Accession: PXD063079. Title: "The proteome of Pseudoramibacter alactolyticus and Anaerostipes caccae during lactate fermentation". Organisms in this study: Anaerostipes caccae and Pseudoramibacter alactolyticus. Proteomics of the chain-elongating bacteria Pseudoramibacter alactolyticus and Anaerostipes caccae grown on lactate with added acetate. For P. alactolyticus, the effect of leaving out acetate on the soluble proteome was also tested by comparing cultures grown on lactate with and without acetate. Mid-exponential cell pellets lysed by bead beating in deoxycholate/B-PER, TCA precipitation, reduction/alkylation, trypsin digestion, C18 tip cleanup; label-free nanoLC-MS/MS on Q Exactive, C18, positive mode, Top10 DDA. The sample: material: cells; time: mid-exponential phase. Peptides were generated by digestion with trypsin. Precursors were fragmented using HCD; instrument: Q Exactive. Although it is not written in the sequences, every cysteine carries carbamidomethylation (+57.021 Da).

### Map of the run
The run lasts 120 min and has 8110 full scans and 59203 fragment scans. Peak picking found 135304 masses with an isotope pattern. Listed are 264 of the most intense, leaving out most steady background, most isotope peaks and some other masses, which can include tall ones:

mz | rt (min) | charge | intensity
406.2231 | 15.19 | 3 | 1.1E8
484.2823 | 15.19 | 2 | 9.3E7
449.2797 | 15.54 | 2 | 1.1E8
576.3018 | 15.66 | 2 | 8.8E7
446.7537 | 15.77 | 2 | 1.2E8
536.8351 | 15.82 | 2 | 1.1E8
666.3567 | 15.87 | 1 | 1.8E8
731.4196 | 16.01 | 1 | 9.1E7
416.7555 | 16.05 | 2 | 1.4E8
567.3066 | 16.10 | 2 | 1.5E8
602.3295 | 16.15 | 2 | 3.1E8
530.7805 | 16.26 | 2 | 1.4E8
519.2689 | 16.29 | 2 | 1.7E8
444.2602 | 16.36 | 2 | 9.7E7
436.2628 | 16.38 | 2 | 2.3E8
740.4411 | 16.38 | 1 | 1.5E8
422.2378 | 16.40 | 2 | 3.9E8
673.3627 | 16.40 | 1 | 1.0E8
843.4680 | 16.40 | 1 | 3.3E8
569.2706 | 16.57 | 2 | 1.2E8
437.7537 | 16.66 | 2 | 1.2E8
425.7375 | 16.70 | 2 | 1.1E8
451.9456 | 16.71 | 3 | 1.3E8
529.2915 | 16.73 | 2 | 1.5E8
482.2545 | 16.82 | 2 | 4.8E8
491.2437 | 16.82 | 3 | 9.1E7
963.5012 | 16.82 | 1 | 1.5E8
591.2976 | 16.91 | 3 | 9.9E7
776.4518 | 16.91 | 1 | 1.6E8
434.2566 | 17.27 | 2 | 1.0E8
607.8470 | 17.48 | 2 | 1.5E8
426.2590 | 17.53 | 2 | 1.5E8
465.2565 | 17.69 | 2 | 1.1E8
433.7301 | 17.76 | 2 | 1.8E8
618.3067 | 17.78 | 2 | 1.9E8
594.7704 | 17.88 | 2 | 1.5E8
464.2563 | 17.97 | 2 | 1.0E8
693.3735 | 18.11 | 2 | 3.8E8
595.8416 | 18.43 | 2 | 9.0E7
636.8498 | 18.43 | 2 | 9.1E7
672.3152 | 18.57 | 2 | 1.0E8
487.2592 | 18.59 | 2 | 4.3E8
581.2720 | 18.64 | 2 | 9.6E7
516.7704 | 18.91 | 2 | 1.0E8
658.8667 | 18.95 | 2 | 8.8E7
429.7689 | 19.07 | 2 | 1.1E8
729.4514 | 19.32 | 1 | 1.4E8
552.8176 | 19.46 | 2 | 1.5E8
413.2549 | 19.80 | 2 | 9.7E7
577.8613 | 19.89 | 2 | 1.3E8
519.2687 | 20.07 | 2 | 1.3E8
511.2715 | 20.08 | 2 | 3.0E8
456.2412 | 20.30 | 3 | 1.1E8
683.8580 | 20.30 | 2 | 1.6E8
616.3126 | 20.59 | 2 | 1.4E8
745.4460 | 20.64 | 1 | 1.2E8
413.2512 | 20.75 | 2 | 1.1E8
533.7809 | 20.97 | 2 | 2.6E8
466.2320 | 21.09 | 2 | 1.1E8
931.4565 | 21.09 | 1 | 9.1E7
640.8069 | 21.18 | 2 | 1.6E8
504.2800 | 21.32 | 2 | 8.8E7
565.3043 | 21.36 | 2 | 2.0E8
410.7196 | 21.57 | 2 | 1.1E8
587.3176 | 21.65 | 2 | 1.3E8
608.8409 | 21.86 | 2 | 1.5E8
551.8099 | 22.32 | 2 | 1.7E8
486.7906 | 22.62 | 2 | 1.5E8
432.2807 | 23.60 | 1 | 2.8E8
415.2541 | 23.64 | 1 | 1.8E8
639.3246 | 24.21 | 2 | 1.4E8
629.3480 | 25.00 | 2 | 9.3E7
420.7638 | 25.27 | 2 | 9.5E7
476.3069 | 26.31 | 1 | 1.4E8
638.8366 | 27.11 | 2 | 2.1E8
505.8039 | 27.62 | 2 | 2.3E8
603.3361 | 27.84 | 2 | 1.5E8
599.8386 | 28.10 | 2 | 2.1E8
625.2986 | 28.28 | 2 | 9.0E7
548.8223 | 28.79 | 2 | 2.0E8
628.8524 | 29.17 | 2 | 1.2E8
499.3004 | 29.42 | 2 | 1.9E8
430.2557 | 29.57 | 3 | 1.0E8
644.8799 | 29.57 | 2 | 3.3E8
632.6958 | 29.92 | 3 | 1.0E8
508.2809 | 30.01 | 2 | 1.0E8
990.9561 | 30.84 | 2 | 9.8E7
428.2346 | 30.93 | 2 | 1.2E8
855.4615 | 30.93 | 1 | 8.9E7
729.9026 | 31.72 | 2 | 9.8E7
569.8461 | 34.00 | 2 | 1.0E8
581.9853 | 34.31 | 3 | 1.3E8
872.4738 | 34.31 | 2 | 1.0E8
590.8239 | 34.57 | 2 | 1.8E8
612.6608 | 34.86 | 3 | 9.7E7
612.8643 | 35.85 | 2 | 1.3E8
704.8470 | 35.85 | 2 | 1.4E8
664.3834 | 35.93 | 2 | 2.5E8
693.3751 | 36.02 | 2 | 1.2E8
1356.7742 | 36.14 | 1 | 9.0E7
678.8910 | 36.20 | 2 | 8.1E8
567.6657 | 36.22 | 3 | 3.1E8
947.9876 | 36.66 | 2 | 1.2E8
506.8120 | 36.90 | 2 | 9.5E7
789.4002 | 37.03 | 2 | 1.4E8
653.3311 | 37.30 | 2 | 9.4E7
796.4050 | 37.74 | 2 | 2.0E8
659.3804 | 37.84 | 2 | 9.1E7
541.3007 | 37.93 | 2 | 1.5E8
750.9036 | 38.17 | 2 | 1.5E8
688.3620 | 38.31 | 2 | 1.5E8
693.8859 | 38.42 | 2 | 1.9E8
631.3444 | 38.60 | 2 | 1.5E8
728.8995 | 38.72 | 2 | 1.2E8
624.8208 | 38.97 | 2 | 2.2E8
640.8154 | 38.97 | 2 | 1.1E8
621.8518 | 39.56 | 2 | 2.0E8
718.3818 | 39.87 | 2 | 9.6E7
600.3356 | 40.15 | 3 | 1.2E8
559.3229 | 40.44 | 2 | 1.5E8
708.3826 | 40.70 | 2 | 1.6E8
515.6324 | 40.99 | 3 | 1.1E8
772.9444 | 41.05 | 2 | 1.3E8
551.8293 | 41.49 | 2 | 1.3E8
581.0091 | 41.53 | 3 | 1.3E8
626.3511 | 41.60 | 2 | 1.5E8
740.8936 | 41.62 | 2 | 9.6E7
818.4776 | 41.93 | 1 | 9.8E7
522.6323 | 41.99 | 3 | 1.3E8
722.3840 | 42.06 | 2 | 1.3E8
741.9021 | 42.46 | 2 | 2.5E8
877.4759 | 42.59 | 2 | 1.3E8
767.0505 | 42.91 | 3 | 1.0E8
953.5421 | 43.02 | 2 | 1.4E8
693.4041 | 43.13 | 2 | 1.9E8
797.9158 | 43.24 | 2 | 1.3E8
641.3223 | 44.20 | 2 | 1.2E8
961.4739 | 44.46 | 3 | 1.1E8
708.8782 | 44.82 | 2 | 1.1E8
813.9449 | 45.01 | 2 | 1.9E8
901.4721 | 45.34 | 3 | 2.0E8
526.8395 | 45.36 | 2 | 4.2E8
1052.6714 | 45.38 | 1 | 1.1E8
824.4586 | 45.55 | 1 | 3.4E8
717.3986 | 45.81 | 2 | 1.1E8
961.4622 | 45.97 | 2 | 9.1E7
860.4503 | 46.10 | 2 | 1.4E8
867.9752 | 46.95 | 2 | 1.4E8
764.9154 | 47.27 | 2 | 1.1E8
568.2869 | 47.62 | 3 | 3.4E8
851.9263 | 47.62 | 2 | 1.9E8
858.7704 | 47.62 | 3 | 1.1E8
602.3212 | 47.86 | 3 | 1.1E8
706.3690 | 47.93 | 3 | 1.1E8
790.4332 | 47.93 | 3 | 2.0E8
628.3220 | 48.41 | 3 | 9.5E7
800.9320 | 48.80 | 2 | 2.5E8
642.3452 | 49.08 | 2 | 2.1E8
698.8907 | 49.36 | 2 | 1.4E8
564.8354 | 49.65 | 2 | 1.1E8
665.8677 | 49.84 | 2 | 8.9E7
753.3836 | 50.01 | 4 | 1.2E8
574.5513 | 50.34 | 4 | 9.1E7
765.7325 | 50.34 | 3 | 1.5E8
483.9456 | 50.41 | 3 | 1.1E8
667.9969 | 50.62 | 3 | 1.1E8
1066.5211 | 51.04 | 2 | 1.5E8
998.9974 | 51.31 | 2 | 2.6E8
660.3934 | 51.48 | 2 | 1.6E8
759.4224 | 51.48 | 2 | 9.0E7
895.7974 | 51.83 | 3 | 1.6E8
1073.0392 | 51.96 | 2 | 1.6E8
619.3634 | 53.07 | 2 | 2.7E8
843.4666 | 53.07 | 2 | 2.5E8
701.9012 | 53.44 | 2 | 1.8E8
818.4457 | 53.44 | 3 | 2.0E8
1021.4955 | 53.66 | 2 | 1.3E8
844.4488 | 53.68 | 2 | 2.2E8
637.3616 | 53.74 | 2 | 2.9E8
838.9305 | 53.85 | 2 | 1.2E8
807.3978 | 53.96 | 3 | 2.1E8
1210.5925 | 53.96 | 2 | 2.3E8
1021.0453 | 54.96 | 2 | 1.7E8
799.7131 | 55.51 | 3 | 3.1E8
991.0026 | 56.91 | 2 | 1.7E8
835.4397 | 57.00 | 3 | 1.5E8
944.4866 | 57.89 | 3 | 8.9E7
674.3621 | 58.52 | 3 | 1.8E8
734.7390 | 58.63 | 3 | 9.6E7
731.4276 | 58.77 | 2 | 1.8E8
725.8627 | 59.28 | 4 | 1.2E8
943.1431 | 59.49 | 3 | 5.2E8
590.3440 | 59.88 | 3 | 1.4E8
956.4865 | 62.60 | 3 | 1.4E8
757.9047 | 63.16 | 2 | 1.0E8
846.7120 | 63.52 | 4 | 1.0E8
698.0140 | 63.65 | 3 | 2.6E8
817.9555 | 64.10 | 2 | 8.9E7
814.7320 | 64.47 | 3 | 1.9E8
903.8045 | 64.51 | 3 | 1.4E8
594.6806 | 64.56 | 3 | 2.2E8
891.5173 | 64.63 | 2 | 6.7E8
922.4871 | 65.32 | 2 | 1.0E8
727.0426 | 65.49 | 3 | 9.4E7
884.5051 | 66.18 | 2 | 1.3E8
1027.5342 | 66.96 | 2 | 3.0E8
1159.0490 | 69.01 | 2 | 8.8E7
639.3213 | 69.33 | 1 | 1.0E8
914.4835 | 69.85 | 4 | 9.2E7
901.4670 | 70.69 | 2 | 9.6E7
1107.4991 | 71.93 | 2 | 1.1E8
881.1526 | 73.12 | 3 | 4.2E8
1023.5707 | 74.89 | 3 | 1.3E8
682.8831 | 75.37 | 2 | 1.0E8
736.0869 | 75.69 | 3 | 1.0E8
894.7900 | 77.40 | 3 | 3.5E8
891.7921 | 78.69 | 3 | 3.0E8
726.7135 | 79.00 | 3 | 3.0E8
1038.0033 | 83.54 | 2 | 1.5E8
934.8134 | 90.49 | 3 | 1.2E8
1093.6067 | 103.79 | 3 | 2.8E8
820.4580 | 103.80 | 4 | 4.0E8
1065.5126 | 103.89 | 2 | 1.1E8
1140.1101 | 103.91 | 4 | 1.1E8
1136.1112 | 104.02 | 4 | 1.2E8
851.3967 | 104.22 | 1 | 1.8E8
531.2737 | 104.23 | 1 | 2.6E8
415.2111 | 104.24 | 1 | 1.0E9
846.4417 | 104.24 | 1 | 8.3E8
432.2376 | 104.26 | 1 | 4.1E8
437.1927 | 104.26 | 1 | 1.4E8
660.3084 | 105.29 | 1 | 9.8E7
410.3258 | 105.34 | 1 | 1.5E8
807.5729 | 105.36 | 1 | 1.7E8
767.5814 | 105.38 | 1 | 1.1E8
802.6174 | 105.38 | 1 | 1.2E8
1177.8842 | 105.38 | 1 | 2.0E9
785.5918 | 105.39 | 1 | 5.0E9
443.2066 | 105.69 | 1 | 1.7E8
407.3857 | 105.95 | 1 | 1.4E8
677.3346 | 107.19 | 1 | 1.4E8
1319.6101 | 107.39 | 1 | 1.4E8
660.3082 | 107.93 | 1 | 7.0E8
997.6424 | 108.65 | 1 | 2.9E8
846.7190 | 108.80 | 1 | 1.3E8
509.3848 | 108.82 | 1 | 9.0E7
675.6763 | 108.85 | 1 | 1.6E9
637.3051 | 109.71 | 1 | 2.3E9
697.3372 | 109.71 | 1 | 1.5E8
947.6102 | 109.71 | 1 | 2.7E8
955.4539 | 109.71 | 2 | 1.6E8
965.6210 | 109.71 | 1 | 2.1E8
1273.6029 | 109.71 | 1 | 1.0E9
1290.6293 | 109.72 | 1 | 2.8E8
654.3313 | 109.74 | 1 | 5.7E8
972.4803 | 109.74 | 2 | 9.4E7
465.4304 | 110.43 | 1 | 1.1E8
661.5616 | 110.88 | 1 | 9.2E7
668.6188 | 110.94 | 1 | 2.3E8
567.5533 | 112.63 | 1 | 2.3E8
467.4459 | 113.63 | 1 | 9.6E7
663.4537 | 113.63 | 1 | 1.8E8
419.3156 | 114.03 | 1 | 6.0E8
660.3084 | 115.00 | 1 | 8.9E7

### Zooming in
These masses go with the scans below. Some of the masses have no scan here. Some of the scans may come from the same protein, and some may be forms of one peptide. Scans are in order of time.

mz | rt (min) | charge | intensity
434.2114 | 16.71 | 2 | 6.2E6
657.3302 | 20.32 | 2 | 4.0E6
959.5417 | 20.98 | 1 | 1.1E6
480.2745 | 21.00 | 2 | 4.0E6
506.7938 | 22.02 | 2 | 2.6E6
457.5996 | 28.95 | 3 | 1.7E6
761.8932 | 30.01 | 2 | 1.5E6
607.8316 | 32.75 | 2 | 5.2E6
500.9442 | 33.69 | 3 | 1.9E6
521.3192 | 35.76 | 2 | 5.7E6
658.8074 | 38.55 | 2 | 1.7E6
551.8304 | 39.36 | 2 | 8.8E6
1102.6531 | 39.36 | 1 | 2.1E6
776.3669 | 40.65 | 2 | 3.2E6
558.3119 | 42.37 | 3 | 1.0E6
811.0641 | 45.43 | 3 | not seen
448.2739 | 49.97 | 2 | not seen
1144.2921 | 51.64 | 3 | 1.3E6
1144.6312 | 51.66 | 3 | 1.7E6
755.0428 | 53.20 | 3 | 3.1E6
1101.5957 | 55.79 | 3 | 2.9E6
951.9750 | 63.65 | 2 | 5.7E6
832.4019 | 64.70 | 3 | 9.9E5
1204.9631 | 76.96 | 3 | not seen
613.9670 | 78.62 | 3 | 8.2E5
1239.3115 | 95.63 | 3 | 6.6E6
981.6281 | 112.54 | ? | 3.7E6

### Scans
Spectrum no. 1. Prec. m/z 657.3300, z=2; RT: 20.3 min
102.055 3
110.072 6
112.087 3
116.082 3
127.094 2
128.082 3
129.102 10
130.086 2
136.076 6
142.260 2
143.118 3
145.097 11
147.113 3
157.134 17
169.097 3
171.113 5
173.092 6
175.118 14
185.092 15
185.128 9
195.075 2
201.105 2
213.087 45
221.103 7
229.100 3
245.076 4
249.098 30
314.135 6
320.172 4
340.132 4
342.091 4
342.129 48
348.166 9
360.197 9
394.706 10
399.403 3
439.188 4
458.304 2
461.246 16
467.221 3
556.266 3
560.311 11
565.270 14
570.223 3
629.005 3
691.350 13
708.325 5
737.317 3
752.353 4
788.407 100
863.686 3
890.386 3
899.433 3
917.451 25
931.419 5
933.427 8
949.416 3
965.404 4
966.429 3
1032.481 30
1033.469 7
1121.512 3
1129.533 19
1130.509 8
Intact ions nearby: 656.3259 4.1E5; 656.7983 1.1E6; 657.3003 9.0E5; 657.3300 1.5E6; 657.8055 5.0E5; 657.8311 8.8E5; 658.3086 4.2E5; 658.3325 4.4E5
Top hit: LAPDEPMVTGQR
How sure: 0.99
Ion assignments: y1+ +R 175.118, y3+ +GQ 360.197, y4+ +T 461.246, y5+ +V 560.311, y6+ +M 691.350, y7+ +P 788.407, y7++ 394.706, y8+ +E 917.451, y9+ +D 1032.481, y10+ +P 1129.533, y10++ 565.270, b2+ +LA 185.128, y8-H2O+ 899.433, y10-H2O++ 556.266, b11-H2O+ 1121.512, a2+ 157.134, int AP 169.097, int PD-CO 185.092, int PM-CO 201.105, int PD 213.087, int PM 229.100, int DE 245.076, int PDE 342.129, int PDEPM 570.223, immonium E 102.055, immonium R-NH3 112.087

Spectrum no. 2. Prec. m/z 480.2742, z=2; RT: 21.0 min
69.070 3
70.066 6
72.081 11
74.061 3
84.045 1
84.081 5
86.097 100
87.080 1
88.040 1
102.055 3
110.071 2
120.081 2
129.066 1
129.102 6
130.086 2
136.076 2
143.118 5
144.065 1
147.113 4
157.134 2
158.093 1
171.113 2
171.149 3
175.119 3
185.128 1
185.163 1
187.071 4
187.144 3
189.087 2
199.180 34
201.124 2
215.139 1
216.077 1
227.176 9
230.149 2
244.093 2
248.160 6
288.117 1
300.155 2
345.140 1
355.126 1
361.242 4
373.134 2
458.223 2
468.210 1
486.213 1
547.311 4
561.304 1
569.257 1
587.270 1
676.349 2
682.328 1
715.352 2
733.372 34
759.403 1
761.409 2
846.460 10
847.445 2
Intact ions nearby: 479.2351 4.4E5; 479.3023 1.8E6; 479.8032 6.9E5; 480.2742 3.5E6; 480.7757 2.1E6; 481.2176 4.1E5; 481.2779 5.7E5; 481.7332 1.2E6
Top hit: ILGEGELTK
How sure: 0.95
Ion assignments: y1+ +K 147.113, y2+ +T 248.160, y3+ +L 361.242, y5+ +GE 547.311, y6+ +E 676.349, y7+ +G 733.372, y8+ +L 846.460, b2+ +IL 227.176, y1-H2O+ 129.102, y1-NH3+ 130.086, y2-H2O+ 230.149, a2+ 199.180, int LG-CO 143.118, int LG 171.113, int GE 187.071, int LT-CO 187.144, int LT 215.139, int GEG 244.093, int LGE 300.155, int GEGE 373.134, immonium T 74.061, immonium E-H2O 84.045, immonium K-NH3 84.081, immonium L/I 86.097, immonium E 102.055

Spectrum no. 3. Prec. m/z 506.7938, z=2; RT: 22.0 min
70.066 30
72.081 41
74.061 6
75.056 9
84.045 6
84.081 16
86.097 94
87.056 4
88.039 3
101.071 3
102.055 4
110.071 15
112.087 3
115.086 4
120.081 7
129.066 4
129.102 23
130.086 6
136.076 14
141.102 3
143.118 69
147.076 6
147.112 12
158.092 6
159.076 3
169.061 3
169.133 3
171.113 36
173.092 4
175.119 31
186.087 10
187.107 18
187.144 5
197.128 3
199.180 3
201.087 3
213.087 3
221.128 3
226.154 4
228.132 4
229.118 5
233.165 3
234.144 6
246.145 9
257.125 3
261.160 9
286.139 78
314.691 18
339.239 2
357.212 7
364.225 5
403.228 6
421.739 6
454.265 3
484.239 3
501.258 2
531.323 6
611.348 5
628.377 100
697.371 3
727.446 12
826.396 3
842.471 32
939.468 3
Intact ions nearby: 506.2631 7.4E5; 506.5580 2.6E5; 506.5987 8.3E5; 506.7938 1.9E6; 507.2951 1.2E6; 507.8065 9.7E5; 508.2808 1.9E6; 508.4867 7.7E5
Top hit: GIDVPKLDR
How sure: 0.99
Ion assignments: y1+ +R 175.119, y3+ +LD 403.228, y4+ +K 531.323, y5+ +P 628.377, y5++ 314.691, y6+ +V 727.446, y6++ 364.225, y7+ +D 842.471, y7++ 421.739, b2+ +GI 171.113, b3+ +D 286.139, y1-NH3+ 158.092, y5-NH3+ 611.348, a2+ 143.118, int VP-CO 169.133, int VP 197.128, int PK 226.154, int ID 229.118, int PKL 339.239, int KLD 357.212, int PKLD 454.265, immonium P 70.066, immonium V 72.081, immonium K-NH3 84.081, immonium L/I 86.097, immonium D 88.039, immonium R-NH3 112.087

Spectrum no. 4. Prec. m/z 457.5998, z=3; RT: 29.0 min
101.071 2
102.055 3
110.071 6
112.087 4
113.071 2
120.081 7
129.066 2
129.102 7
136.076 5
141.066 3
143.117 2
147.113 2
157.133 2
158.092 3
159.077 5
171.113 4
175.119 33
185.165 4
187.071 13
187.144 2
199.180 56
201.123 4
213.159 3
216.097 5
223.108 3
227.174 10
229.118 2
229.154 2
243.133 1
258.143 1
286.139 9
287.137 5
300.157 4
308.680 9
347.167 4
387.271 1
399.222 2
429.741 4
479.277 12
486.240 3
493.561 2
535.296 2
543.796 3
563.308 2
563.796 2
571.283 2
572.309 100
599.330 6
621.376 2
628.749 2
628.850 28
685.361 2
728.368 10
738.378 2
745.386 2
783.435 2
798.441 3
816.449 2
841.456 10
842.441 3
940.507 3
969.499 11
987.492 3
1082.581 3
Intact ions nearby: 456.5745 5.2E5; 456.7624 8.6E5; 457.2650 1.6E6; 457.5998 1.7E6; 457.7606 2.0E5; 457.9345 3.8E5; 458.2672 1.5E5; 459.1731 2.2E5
Top hit: IIGEVIELRGDR selected as M+1
How sure: 0.99
Ion assignments: y1+ +R 175.119, y3+ +GD 347.167, y5++ +LR 308.680, y6+ +E 745.386, y7++ +I 429.741, y8++ +V 479.277, y9++ +E 543.796, y10++ +G 572.309, y11++ +I 628.850, b2+ +II 227.174, y1-NH3+ 158.092, y4-NH3+ 486.240, y4-H2O++ 243.133, y5-NH3+ 599.330, y6-NH3+ 728.368, y7-NH3+ 841.456, y10-H2O++ 563.308, y10-NH3++ 563.796, a2+ 199.180, int IG-CO 143.117, int GE-CO 159.077, int IG 171.113, int VI-CO 185.165, int GE 187.071, int EV-CO 201.123, int VI 213.159, int EV 229.118, int GEV 286.139, int IGE 300.157, int IGEV 399.222, immonium E 102.055, immonium R-NH3 112.087

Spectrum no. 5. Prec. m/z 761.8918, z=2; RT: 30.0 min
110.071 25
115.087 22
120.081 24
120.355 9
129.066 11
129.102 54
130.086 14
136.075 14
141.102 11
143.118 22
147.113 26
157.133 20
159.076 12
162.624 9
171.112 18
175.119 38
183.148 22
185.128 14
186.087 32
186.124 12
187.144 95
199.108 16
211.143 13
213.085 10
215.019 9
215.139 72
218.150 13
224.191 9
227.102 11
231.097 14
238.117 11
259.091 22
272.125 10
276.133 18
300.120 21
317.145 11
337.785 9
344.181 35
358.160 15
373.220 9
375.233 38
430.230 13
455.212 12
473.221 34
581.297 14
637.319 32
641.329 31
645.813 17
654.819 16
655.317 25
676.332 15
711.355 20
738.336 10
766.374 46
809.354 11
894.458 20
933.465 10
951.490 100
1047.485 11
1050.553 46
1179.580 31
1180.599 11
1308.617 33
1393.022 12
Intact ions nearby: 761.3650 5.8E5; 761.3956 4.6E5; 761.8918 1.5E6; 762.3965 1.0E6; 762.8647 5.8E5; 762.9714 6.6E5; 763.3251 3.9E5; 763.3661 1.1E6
Top hit: TLEEVGKEFDVTR
How sure: 0.99
Ion assignments: y1+ +R 175.119, y3+ +VT 375.233, y5+ +FD 637.319, y6+ +E 766.374, y7+ +K 894.458, y8+ +G 951.490, y9+ +V 1050.553, y10+ +E 1179.580, y11+ +E 1308.617, y11++ 654.819, y12++ +L 711.355, b2+ +TL 215.139, b3+ +E 344.181, b4+ +E 473.221, y8-H2O+ 933.465, y10-H2O++ 581.297, y11-H2O++ 645.813, b4-H2O+ 455.212, a2+ 187.144, int GK 186.124, int EE-CO 231.097, int EE 259.091, int EEV 358.160, immonium F 120.081, y11++ isotope 655.317

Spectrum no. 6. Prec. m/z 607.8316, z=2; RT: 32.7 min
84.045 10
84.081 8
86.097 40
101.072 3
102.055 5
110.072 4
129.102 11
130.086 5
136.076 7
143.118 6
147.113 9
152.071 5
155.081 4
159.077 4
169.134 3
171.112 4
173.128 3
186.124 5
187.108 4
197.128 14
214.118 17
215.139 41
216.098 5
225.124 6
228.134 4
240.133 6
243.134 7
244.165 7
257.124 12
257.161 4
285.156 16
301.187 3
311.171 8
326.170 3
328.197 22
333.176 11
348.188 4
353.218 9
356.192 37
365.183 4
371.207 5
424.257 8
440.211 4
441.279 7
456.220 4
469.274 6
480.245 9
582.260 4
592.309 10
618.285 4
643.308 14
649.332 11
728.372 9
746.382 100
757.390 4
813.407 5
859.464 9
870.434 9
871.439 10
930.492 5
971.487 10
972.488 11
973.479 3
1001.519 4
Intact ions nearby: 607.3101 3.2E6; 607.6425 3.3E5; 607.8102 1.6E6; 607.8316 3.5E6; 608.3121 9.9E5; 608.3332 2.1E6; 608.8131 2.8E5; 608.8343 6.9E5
Top hit: GGVAAIPGPFGSGK
How sure: 0.99
Ion assignments: y1+ +K 147.113, y4+ +GSG 348.188, y6+ +PF 592.309, y7+ +G 649.332, y8+ +P 746.382, y9+ +I 859.464, y10+ +A 930.492, b3+ +GGV 214.118, b4+ +A 285.156, b5+ +A 356.192, b6+ +I 469.274, y1-H2O+ 129.102, y1-NH3+ 130.086, y2-NH3+ 187.108, y8-H2O+ 728.372, y8-NH3++ 365.183, a3+ 186.124, a4+ 257.161, a5+ 328.197, a6+ 441.279, int VA-CO 143.118, int PG 155.081, int VA 171.112, int GVA 228.134, int AAIP 353.218, int PGPFG 456.220, immonium K-NH3 84.081, immonium L/I 86.097

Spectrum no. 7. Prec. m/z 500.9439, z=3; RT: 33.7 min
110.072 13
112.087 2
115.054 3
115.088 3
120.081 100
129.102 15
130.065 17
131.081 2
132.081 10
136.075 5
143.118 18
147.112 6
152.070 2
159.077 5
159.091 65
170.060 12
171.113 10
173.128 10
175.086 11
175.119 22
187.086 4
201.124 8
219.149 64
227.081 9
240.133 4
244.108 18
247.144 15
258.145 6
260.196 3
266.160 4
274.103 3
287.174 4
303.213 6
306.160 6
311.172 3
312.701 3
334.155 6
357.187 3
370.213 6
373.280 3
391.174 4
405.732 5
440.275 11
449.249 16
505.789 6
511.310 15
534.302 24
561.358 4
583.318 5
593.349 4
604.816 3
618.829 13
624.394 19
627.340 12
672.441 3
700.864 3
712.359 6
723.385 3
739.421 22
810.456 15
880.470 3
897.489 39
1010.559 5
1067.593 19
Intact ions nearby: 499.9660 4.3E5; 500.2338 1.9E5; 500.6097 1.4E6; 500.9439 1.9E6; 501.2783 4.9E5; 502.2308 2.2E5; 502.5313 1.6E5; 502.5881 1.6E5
Top hit: VFWGLSADLAHKR selected as M+1
How sure: 0.99
Ion assignments: y1+ +R 175.119, y2+ +K 303.213, y3+ +H 440.275, y4+ +A 511.310, y5+ +L 624.394, y5++ 312.701, y6+ +D 739.421, y6++ 370.213, y7+ +A 810.456, y7++ 405.732, y8+ +S 897.489, y8++ 449.249, y9++ +L 505.789, y10+ +G 1067.593, y10++ 534.302, y11++ +W 627.340, b2+ +VF 247.144, y8-NH3+ 880.470, y11-NH3++ 618.829, a2+ 219.149, int SA-CO 131.081, int GL-CO 143.118, int SA 159.077, int GL 171.113, int LS-CO 173.128, int LS 201.124, int GLS-H2O 240.133, int WG 244.108, int GLS 258.145, int HK 266.160, int SAD 274.103, int FW-CO 306.160, int FW 334.155, int FWG 391.174, immonium H 110.072, immonium R-NH3 112.087, immonium F 120.081, immonium W 159.091

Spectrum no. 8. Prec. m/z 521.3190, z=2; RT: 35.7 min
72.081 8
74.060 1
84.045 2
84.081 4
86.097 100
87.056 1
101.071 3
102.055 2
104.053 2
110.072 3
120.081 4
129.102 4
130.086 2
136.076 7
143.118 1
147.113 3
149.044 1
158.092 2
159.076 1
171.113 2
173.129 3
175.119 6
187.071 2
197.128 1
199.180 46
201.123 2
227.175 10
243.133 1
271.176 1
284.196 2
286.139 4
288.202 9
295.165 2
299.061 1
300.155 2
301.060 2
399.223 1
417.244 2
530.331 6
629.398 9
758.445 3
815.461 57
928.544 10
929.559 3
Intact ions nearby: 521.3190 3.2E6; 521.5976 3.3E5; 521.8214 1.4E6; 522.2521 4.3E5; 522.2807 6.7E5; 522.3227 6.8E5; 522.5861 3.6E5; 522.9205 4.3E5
Top hit: IIGEVIELR
How sure: 0.99
Ion assignments: y1+ +R 175.119, y2+ +L 288.202, y3+ +E 417.244, y4+ +I 530.331, y5+ +V 629.398, y6+ +E 758.445, y7+ +G 815.461, y8+ +I 928.544, b2+ +II 227.175, b3+ +G 284.196, y1-NH3+ 158.092, y2-NH3+ 271.176, a2+ 199.180, int IG-CO 143.118, int GE-CO 159.076, int IG 171.113, int GE 187.071, int IE 243.133, int GEV 286.139, int IGE 300.155, int IGEV 399.223, immonium V 72.081, immonium E-H2O 84.045, immonium L/I 86.097, immonium E 102.055

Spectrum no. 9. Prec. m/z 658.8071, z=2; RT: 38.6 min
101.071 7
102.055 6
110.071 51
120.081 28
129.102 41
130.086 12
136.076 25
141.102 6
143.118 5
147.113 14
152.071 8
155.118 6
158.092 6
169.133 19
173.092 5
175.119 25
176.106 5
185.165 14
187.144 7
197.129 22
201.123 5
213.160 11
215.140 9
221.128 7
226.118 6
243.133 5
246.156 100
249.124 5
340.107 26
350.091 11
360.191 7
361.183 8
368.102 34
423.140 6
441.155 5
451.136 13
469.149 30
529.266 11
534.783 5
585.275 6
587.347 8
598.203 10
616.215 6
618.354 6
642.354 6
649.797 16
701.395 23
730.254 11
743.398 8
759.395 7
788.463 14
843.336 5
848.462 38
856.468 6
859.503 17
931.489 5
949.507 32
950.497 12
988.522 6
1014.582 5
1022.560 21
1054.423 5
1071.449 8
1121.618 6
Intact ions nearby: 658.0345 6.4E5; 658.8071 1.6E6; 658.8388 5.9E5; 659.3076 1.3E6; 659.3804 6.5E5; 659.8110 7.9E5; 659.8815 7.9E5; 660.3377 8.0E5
Top hit: unidentified

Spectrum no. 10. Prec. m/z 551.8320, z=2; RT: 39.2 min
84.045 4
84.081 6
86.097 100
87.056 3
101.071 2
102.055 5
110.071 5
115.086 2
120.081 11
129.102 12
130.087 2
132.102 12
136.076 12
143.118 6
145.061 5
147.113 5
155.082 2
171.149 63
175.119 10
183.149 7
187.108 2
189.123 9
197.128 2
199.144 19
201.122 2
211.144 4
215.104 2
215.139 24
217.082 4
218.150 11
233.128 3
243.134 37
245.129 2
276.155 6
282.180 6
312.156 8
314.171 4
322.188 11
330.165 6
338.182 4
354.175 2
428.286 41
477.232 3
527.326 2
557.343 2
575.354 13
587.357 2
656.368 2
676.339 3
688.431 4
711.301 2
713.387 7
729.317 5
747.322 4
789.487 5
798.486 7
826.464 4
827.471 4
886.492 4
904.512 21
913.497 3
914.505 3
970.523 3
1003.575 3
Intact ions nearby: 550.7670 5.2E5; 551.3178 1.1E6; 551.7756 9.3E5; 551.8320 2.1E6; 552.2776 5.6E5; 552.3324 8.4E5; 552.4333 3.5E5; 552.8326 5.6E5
Top hit: VVDTLFPIAK
How sure: 0.99
Ion assignments: y1+ +K 147.113, y2+ +A 218.150, y4+ +PI 428.286, y5+ +F 575.354, y7+ +TL 789.487, y8+ +D 904.512, y9+ +V 1003.575, b2+ +VV 199.144, b3+ +D 314.171, y1-H2O+ 129.102, y1-NH3+ 130.087, y2-NH3+ 201.122, a2+ 171.149, int PI-CO 183.149, int VD-CO 187.108, int TL-H2O 197.128, int PI 211.144, int VD 215.104, int TL 215.139, int DT 217.082, int FP 245.129, int PIA 282.180, int DTL-H2O 312.156, int DTL 330.165, int DTLF 477.232, immonium K-NH3 84.081, immonium L/I 86.097, immonium F 120.081

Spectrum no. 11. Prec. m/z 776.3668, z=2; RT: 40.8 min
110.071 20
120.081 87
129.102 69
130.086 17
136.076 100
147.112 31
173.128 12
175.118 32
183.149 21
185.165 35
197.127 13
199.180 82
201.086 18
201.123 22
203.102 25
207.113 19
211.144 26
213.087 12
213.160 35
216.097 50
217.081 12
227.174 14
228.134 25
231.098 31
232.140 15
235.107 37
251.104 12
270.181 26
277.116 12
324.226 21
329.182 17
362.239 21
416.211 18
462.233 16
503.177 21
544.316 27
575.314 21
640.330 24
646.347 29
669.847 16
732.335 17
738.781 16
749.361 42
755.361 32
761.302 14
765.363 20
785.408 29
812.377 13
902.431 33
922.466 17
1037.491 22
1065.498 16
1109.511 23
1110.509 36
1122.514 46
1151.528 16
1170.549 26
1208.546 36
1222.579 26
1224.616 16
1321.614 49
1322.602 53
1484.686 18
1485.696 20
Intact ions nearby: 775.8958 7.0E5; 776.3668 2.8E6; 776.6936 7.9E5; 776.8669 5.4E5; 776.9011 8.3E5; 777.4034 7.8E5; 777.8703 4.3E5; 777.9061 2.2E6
Top hit: TEIGNDFEALTEGR
How sure: 0.99
Ion assignments: y1+ +R 175.118, y2+ +G 232.140, y4+ +TE 462.233, y5+ +L 575.314, y6+ +A 646.347, y8+ +FE 922.466, y9+ +D 1037.491, y10+ +N 1151.528, y11+ +G 1208.546, y12+ +I 1321.614, b2+ +TE 231.098, b2-H2O+ 213.087, a2+ 203.102, immonium F 120.081

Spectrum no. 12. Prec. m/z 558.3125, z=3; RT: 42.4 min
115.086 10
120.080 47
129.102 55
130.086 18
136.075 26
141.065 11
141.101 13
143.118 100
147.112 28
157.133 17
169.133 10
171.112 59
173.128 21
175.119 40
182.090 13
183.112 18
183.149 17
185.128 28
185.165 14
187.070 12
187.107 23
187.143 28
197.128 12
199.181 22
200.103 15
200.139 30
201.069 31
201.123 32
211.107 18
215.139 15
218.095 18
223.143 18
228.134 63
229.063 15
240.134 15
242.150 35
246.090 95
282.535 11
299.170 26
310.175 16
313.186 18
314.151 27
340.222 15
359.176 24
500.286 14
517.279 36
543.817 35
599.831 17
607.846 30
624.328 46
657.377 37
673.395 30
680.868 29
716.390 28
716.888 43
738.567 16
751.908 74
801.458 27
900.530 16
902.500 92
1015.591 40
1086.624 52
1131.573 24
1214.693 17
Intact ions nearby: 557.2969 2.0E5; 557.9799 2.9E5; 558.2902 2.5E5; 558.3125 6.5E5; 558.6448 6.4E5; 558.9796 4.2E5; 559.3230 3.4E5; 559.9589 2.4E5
Top hit: no peptide assigned

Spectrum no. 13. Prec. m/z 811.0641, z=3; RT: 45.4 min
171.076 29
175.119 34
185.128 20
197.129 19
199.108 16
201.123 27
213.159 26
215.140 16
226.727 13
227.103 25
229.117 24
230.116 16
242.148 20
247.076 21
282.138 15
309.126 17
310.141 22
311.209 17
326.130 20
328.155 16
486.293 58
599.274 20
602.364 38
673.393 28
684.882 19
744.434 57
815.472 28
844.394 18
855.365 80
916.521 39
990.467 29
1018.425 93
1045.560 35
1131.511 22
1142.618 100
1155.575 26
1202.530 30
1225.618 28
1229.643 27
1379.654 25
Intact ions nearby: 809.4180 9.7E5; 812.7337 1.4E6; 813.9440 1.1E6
Top hit: MGHVDSEVYLASPETAAASAVLGR
How sure: 0.90
Ion assignments: y1+ +R 175.119, y6+ 602.364, y7+ +A 673.393, y8+ +A 744.434, y9+ +A 815.472, y10+ +T 916.521, y11+ +E 1045.560, y12+ +P 1142.618, y13+ +S 1229.643, b3+ +MGH 326.130, b8+ 855.365, b9+ +Y 1018.425, b10+ +L 1131.511, b11+ +A 1202.530, b16++ 844.394, int LA 185.128, int PE-CO 199.108, int EV-CO 201.123, int VL 213.159, int PE 227.103, int EV 229.117, int AAS 230.116

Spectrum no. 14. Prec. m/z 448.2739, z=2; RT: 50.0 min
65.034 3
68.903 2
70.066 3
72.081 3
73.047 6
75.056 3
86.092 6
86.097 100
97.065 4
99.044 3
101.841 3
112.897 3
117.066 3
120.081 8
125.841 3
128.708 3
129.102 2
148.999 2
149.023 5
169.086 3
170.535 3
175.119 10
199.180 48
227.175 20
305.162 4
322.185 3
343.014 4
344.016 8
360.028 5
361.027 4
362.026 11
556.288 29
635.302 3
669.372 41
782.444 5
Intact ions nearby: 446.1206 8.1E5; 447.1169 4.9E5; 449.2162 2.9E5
Top hit: LLLSFFR
How sure: 0.98
Ion assignments: y1+ +R 175.119, y2+ +F 322.185, y4+ +SF 556.288, y5+ +L 669.372, b2+ +LL 227.175, y2-NH3+ 305.162, a2+ 199.180, immonium L/I 86.097, immonium F 120.081

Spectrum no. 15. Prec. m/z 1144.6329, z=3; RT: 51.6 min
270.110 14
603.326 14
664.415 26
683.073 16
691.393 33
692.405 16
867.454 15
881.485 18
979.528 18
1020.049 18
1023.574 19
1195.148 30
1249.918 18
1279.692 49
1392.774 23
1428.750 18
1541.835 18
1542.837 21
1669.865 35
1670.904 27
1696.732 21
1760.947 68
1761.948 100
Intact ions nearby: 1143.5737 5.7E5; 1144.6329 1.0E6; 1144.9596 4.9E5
Top hit: KWTFKPAANVGDILQPGDVIGTVQETPAVLHK selected as M+2
How sure: 0.55
Ion assignments: y6+ 664.415, y12+ 1279.692, y13+ +I 1392.774, y17+ 1760.947, b5+ 691.393, b13+ 1428.750, b14+ +L 1541.835, y11-NH3++ 603.326, b14+ isotope 1542.837, y17+ isotope 1761.948

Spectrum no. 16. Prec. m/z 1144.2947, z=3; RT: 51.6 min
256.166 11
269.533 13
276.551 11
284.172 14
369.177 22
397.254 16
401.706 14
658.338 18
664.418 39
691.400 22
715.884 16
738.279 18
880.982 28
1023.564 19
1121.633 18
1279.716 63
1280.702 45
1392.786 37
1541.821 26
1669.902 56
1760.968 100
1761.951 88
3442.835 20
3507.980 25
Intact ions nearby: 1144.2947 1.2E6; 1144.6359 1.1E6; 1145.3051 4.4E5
Top hit: KWTFKPAANVGDILQPGDVIGTVQETPAVLHK selected as M+1
How sure: 0.90
Ion assignments: y2+ +HK 284.172, y3+ +L 397.254, y6+ +PAV 664.418, y10+ 1121.633, y12+ +GT 1279.716, y13+ +I 1392.786, y17+ 1760.968, y17++ 880.982, b5+ 691.400, b12++ 658.338, b14+ +IL 1541.821, b15+ +Q 1669.902, int PGDV 369.177

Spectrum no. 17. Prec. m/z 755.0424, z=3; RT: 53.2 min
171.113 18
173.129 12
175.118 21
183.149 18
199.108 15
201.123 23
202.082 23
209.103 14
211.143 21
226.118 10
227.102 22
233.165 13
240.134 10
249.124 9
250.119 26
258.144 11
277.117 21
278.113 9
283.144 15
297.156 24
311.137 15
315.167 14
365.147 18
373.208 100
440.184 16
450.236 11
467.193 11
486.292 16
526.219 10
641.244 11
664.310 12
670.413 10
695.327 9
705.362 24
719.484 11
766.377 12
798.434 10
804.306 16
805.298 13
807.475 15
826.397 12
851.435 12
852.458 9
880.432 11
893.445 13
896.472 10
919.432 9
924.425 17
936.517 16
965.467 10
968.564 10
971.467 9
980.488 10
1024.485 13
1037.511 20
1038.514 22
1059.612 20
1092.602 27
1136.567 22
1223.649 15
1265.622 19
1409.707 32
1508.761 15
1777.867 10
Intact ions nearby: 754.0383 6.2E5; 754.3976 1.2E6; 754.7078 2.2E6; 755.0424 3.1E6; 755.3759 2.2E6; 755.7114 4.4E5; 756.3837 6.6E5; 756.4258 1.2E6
Top hit: ISNYFEVGEMGVEHALLPEK selected as M+1
How sure: 0.99
Ion assignments: y3+ +PEK 373.208, y4+ +L 486.292, y6+ +AL 670.413, y7+ +H 807.475, y8+ +E 936.517, y10+ +GV 1092.602, y11+ +M 1223.649, y13+ +GE 1409.707, y13++ 705.362, y14+ +V 1508.761, b2+ +IS 201.123, b3+ +N 315.167, y2-H2O+ 258.144, y17-H2O++ 965.467, b3-H2O+ 297.156, a2+ 173.129, int SNY 365.147, int YFE 440.184

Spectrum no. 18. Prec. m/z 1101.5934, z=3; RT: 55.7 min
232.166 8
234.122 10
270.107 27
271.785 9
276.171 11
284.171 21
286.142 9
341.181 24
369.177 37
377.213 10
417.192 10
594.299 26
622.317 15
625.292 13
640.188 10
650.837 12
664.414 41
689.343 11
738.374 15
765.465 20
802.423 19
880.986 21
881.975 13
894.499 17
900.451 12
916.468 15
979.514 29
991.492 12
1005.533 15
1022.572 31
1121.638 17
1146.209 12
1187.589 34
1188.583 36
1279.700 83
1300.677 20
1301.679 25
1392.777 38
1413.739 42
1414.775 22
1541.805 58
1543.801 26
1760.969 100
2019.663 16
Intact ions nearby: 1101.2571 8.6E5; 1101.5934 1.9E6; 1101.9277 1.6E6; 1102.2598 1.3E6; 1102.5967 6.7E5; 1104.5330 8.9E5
Top hit: WTFKPAANVGDILQPGDVIGTVQETPAVLHK selected as M+1
How sure: 0.90
Ion assignments: y2+ +HK 284.171, y6+ 664.414, y7+ +T 765.465, y8+ +E 894.499, y9+ +Q 1022.572, y10+ +V 1121.638, y12+ +GT 1279.700, y13+ +I 1392.777, y17+ 1760.969, y17++ 880.986, b7+ 802.423, b8+ +N 916.468, b11+ +VGD 1187.589, b11++ 594.299, b12+ +I 1300.677, b12++ 650.837, b13+ +L 1413.739, b14+ +Q 1541.805, y9-NH3+ 1005.533, b3-H2O+ 417.192, int PGD 270.107, int FK 276.171, int GDI 286.142, int PGDV 369.177, b11+ isotope 1188.583, b12+ isotope 1301.679

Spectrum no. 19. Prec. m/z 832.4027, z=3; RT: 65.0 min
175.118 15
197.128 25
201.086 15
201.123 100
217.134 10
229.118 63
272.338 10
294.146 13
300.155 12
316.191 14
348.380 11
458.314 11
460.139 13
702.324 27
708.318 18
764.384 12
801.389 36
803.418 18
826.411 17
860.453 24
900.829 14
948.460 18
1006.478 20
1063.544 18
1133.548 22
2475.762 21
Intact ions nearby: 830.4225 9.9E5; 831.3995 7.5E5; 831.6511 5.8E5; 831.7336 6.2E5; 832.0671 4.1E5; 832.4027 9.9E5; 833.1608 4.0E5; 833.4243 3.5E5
Top hit: none found

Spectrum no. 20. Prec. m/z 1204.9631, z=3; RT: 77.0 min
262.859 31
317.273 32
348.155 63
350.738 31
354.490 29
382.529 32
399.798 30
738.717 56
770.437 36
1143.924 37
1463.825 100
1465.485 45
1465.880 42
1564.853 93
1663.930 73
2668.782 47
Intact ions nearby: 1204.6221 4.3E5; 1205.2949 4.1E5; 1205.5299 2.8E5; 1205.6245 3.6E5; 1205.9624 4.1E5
Top hit: EFAIVNVGDLNAFDENTVVTPELLLEYGFVRK selected as M+1
How sure: 0.55
Ion assignments: y12+ 1463.825, y13+ +T 1564.853, y14+ +V 1663.930, b3+ +EFA 348.155

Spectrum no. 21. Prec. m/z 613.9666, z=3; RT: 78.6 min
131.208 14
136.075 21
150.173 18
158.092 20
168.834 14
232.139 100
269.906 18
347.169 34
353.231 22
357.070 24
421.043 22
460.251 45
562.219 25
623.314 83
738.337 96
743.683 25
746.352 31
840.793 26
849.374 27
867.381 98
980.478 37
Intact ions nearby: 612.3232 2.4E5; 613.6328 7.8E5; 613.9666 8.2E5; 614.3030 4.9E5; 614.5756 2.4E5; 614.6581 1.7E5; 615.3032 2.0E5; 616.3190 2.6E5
Top hit: MSEDVIALIEDYLDGR selected as M+1
How sure: 0.99
Ion assignments: y2+ +GR 232.139, y3+ +D 347.169, y4+ +L 460.251, y5+ +Y 623.314, y6+ +D 738.337, y7+ +E 867.381, y8+ +I 980.478, b5+ 562.219, b7+ +IA 746.352, y1-NH3+ 158.092, y7-H2O+ 849.374, immonium Y 136.075

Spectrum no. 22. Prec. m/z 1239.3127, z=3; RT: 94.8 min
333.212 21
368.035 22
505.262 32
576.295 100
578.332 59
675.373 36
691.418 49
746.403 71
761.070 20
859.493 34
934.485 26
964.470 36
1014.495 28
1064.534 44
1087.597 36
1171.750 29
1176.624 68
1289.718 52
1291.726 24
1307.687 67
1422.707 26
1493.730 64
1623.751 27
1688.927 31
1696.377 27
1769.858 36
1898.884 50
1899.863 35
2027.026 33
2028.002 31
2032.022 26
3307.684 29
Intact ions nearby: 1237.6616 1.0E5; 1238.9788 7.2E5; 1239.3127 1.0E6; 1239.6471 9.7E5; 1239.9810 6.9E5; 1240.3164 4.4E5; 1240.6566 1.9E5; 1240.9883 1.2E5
Top hit: unassigned

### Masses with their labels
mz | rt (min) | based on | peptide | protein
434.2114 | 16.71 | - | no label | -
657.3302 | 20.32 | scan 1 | LAPDEPMVTGQR | atpA
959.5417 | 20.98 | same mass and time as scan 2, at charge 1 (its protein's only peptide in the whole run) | ILGEGELTK | rplO (rests on one peptide)
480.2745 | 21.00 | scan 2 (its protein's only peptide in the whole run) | ILGEGELTK | rplO (rests on one peptide)
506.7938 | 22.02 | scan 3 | GIDVPKLDR | atpA
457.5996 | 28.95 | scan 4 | IIGEVIELRGDR selected as M+1 | atpA
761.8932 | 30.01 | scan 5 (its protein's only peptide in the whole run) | TLEEVGKEFDVTR | rpoD (rests on one peptide)
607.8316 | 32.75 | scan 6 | GGVAAIPGPFGSGK | atpA
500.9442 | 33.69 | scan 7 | VFWGLSADLAHKR selected as M+1 | atpA
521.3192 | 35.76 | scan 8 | IIGEVIELR | atpA
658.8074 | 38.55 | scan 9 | no label | -
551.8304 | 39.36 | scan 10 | VVDTLFPIAK | atpA
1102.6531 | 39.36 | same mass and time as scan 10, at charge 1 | VVDTLFPIAK | atpA
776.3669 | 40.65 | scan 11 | TEIGNDFEALTEGR | atpA
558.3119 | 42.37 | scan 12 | no label | -
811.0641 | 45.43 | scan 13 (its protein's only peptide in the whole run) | MGHVDSEVYLASPETAAASAVLGR | leuC (rests on one peptide)
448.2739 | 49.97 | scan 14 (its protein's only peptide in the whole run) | LLLSFFR | Uncharacterized protein (E6MEC8) (rests on one peptide)
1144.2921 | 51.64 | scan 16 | KWTFKPAANVGDILQPGDVIGTVQETPAVLHK selected as M+1 | atpA
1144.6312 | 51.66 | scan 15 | KWTFKPAANVGDILQPGDVIGTVQETPAVLHK selected as M+2 (uncertain) | atpA, if the peptide is right
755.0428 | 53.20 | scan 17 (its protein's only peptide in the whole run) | ISNYFEVGEMGVEHALLPEK selected as M+1 | leuC (rests on one peptide)
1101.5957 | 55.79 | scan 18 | WTFKPAANVGDILQPGDVIGTVQETPAVLHK selected as M+1 | atpA
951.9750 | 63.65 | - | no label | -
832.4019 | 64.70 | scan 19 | no label | -
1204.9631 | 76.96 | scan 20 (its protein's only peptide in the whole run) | EFAIVNVGDLNAFDENTVVTPELLLEYGFVRK selected as M+1 (uncertain) | rplO, if the peptide is right (rests on one peptide)
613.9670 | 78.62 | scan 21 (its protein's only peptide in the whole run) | MSEDVIALIEDYLDGR selected as M+1 | glmM (rests on one peptide)
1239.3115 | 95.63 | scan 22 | no label | -
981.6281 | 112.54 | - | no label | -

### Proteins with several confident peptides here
- Scans 1, 3, 4, 6, 7, 8, 10, 11, 16 and 18: 10 peptides of V-type ATP synthase alpha chain (atpA, E6MFQ2). These scans cover residues 41-52, 111-119, 122-153, 209-244, 417-429 and 580-593 of its 597 residues. Scan 15 may belong here too.
- Scans 13 and 17: 2 peptides of 3-isopropylmalate dehydratase large subunit (leuC, E6MGA0). These scans cover residues 91-110 and 390-413 of its 420 residues.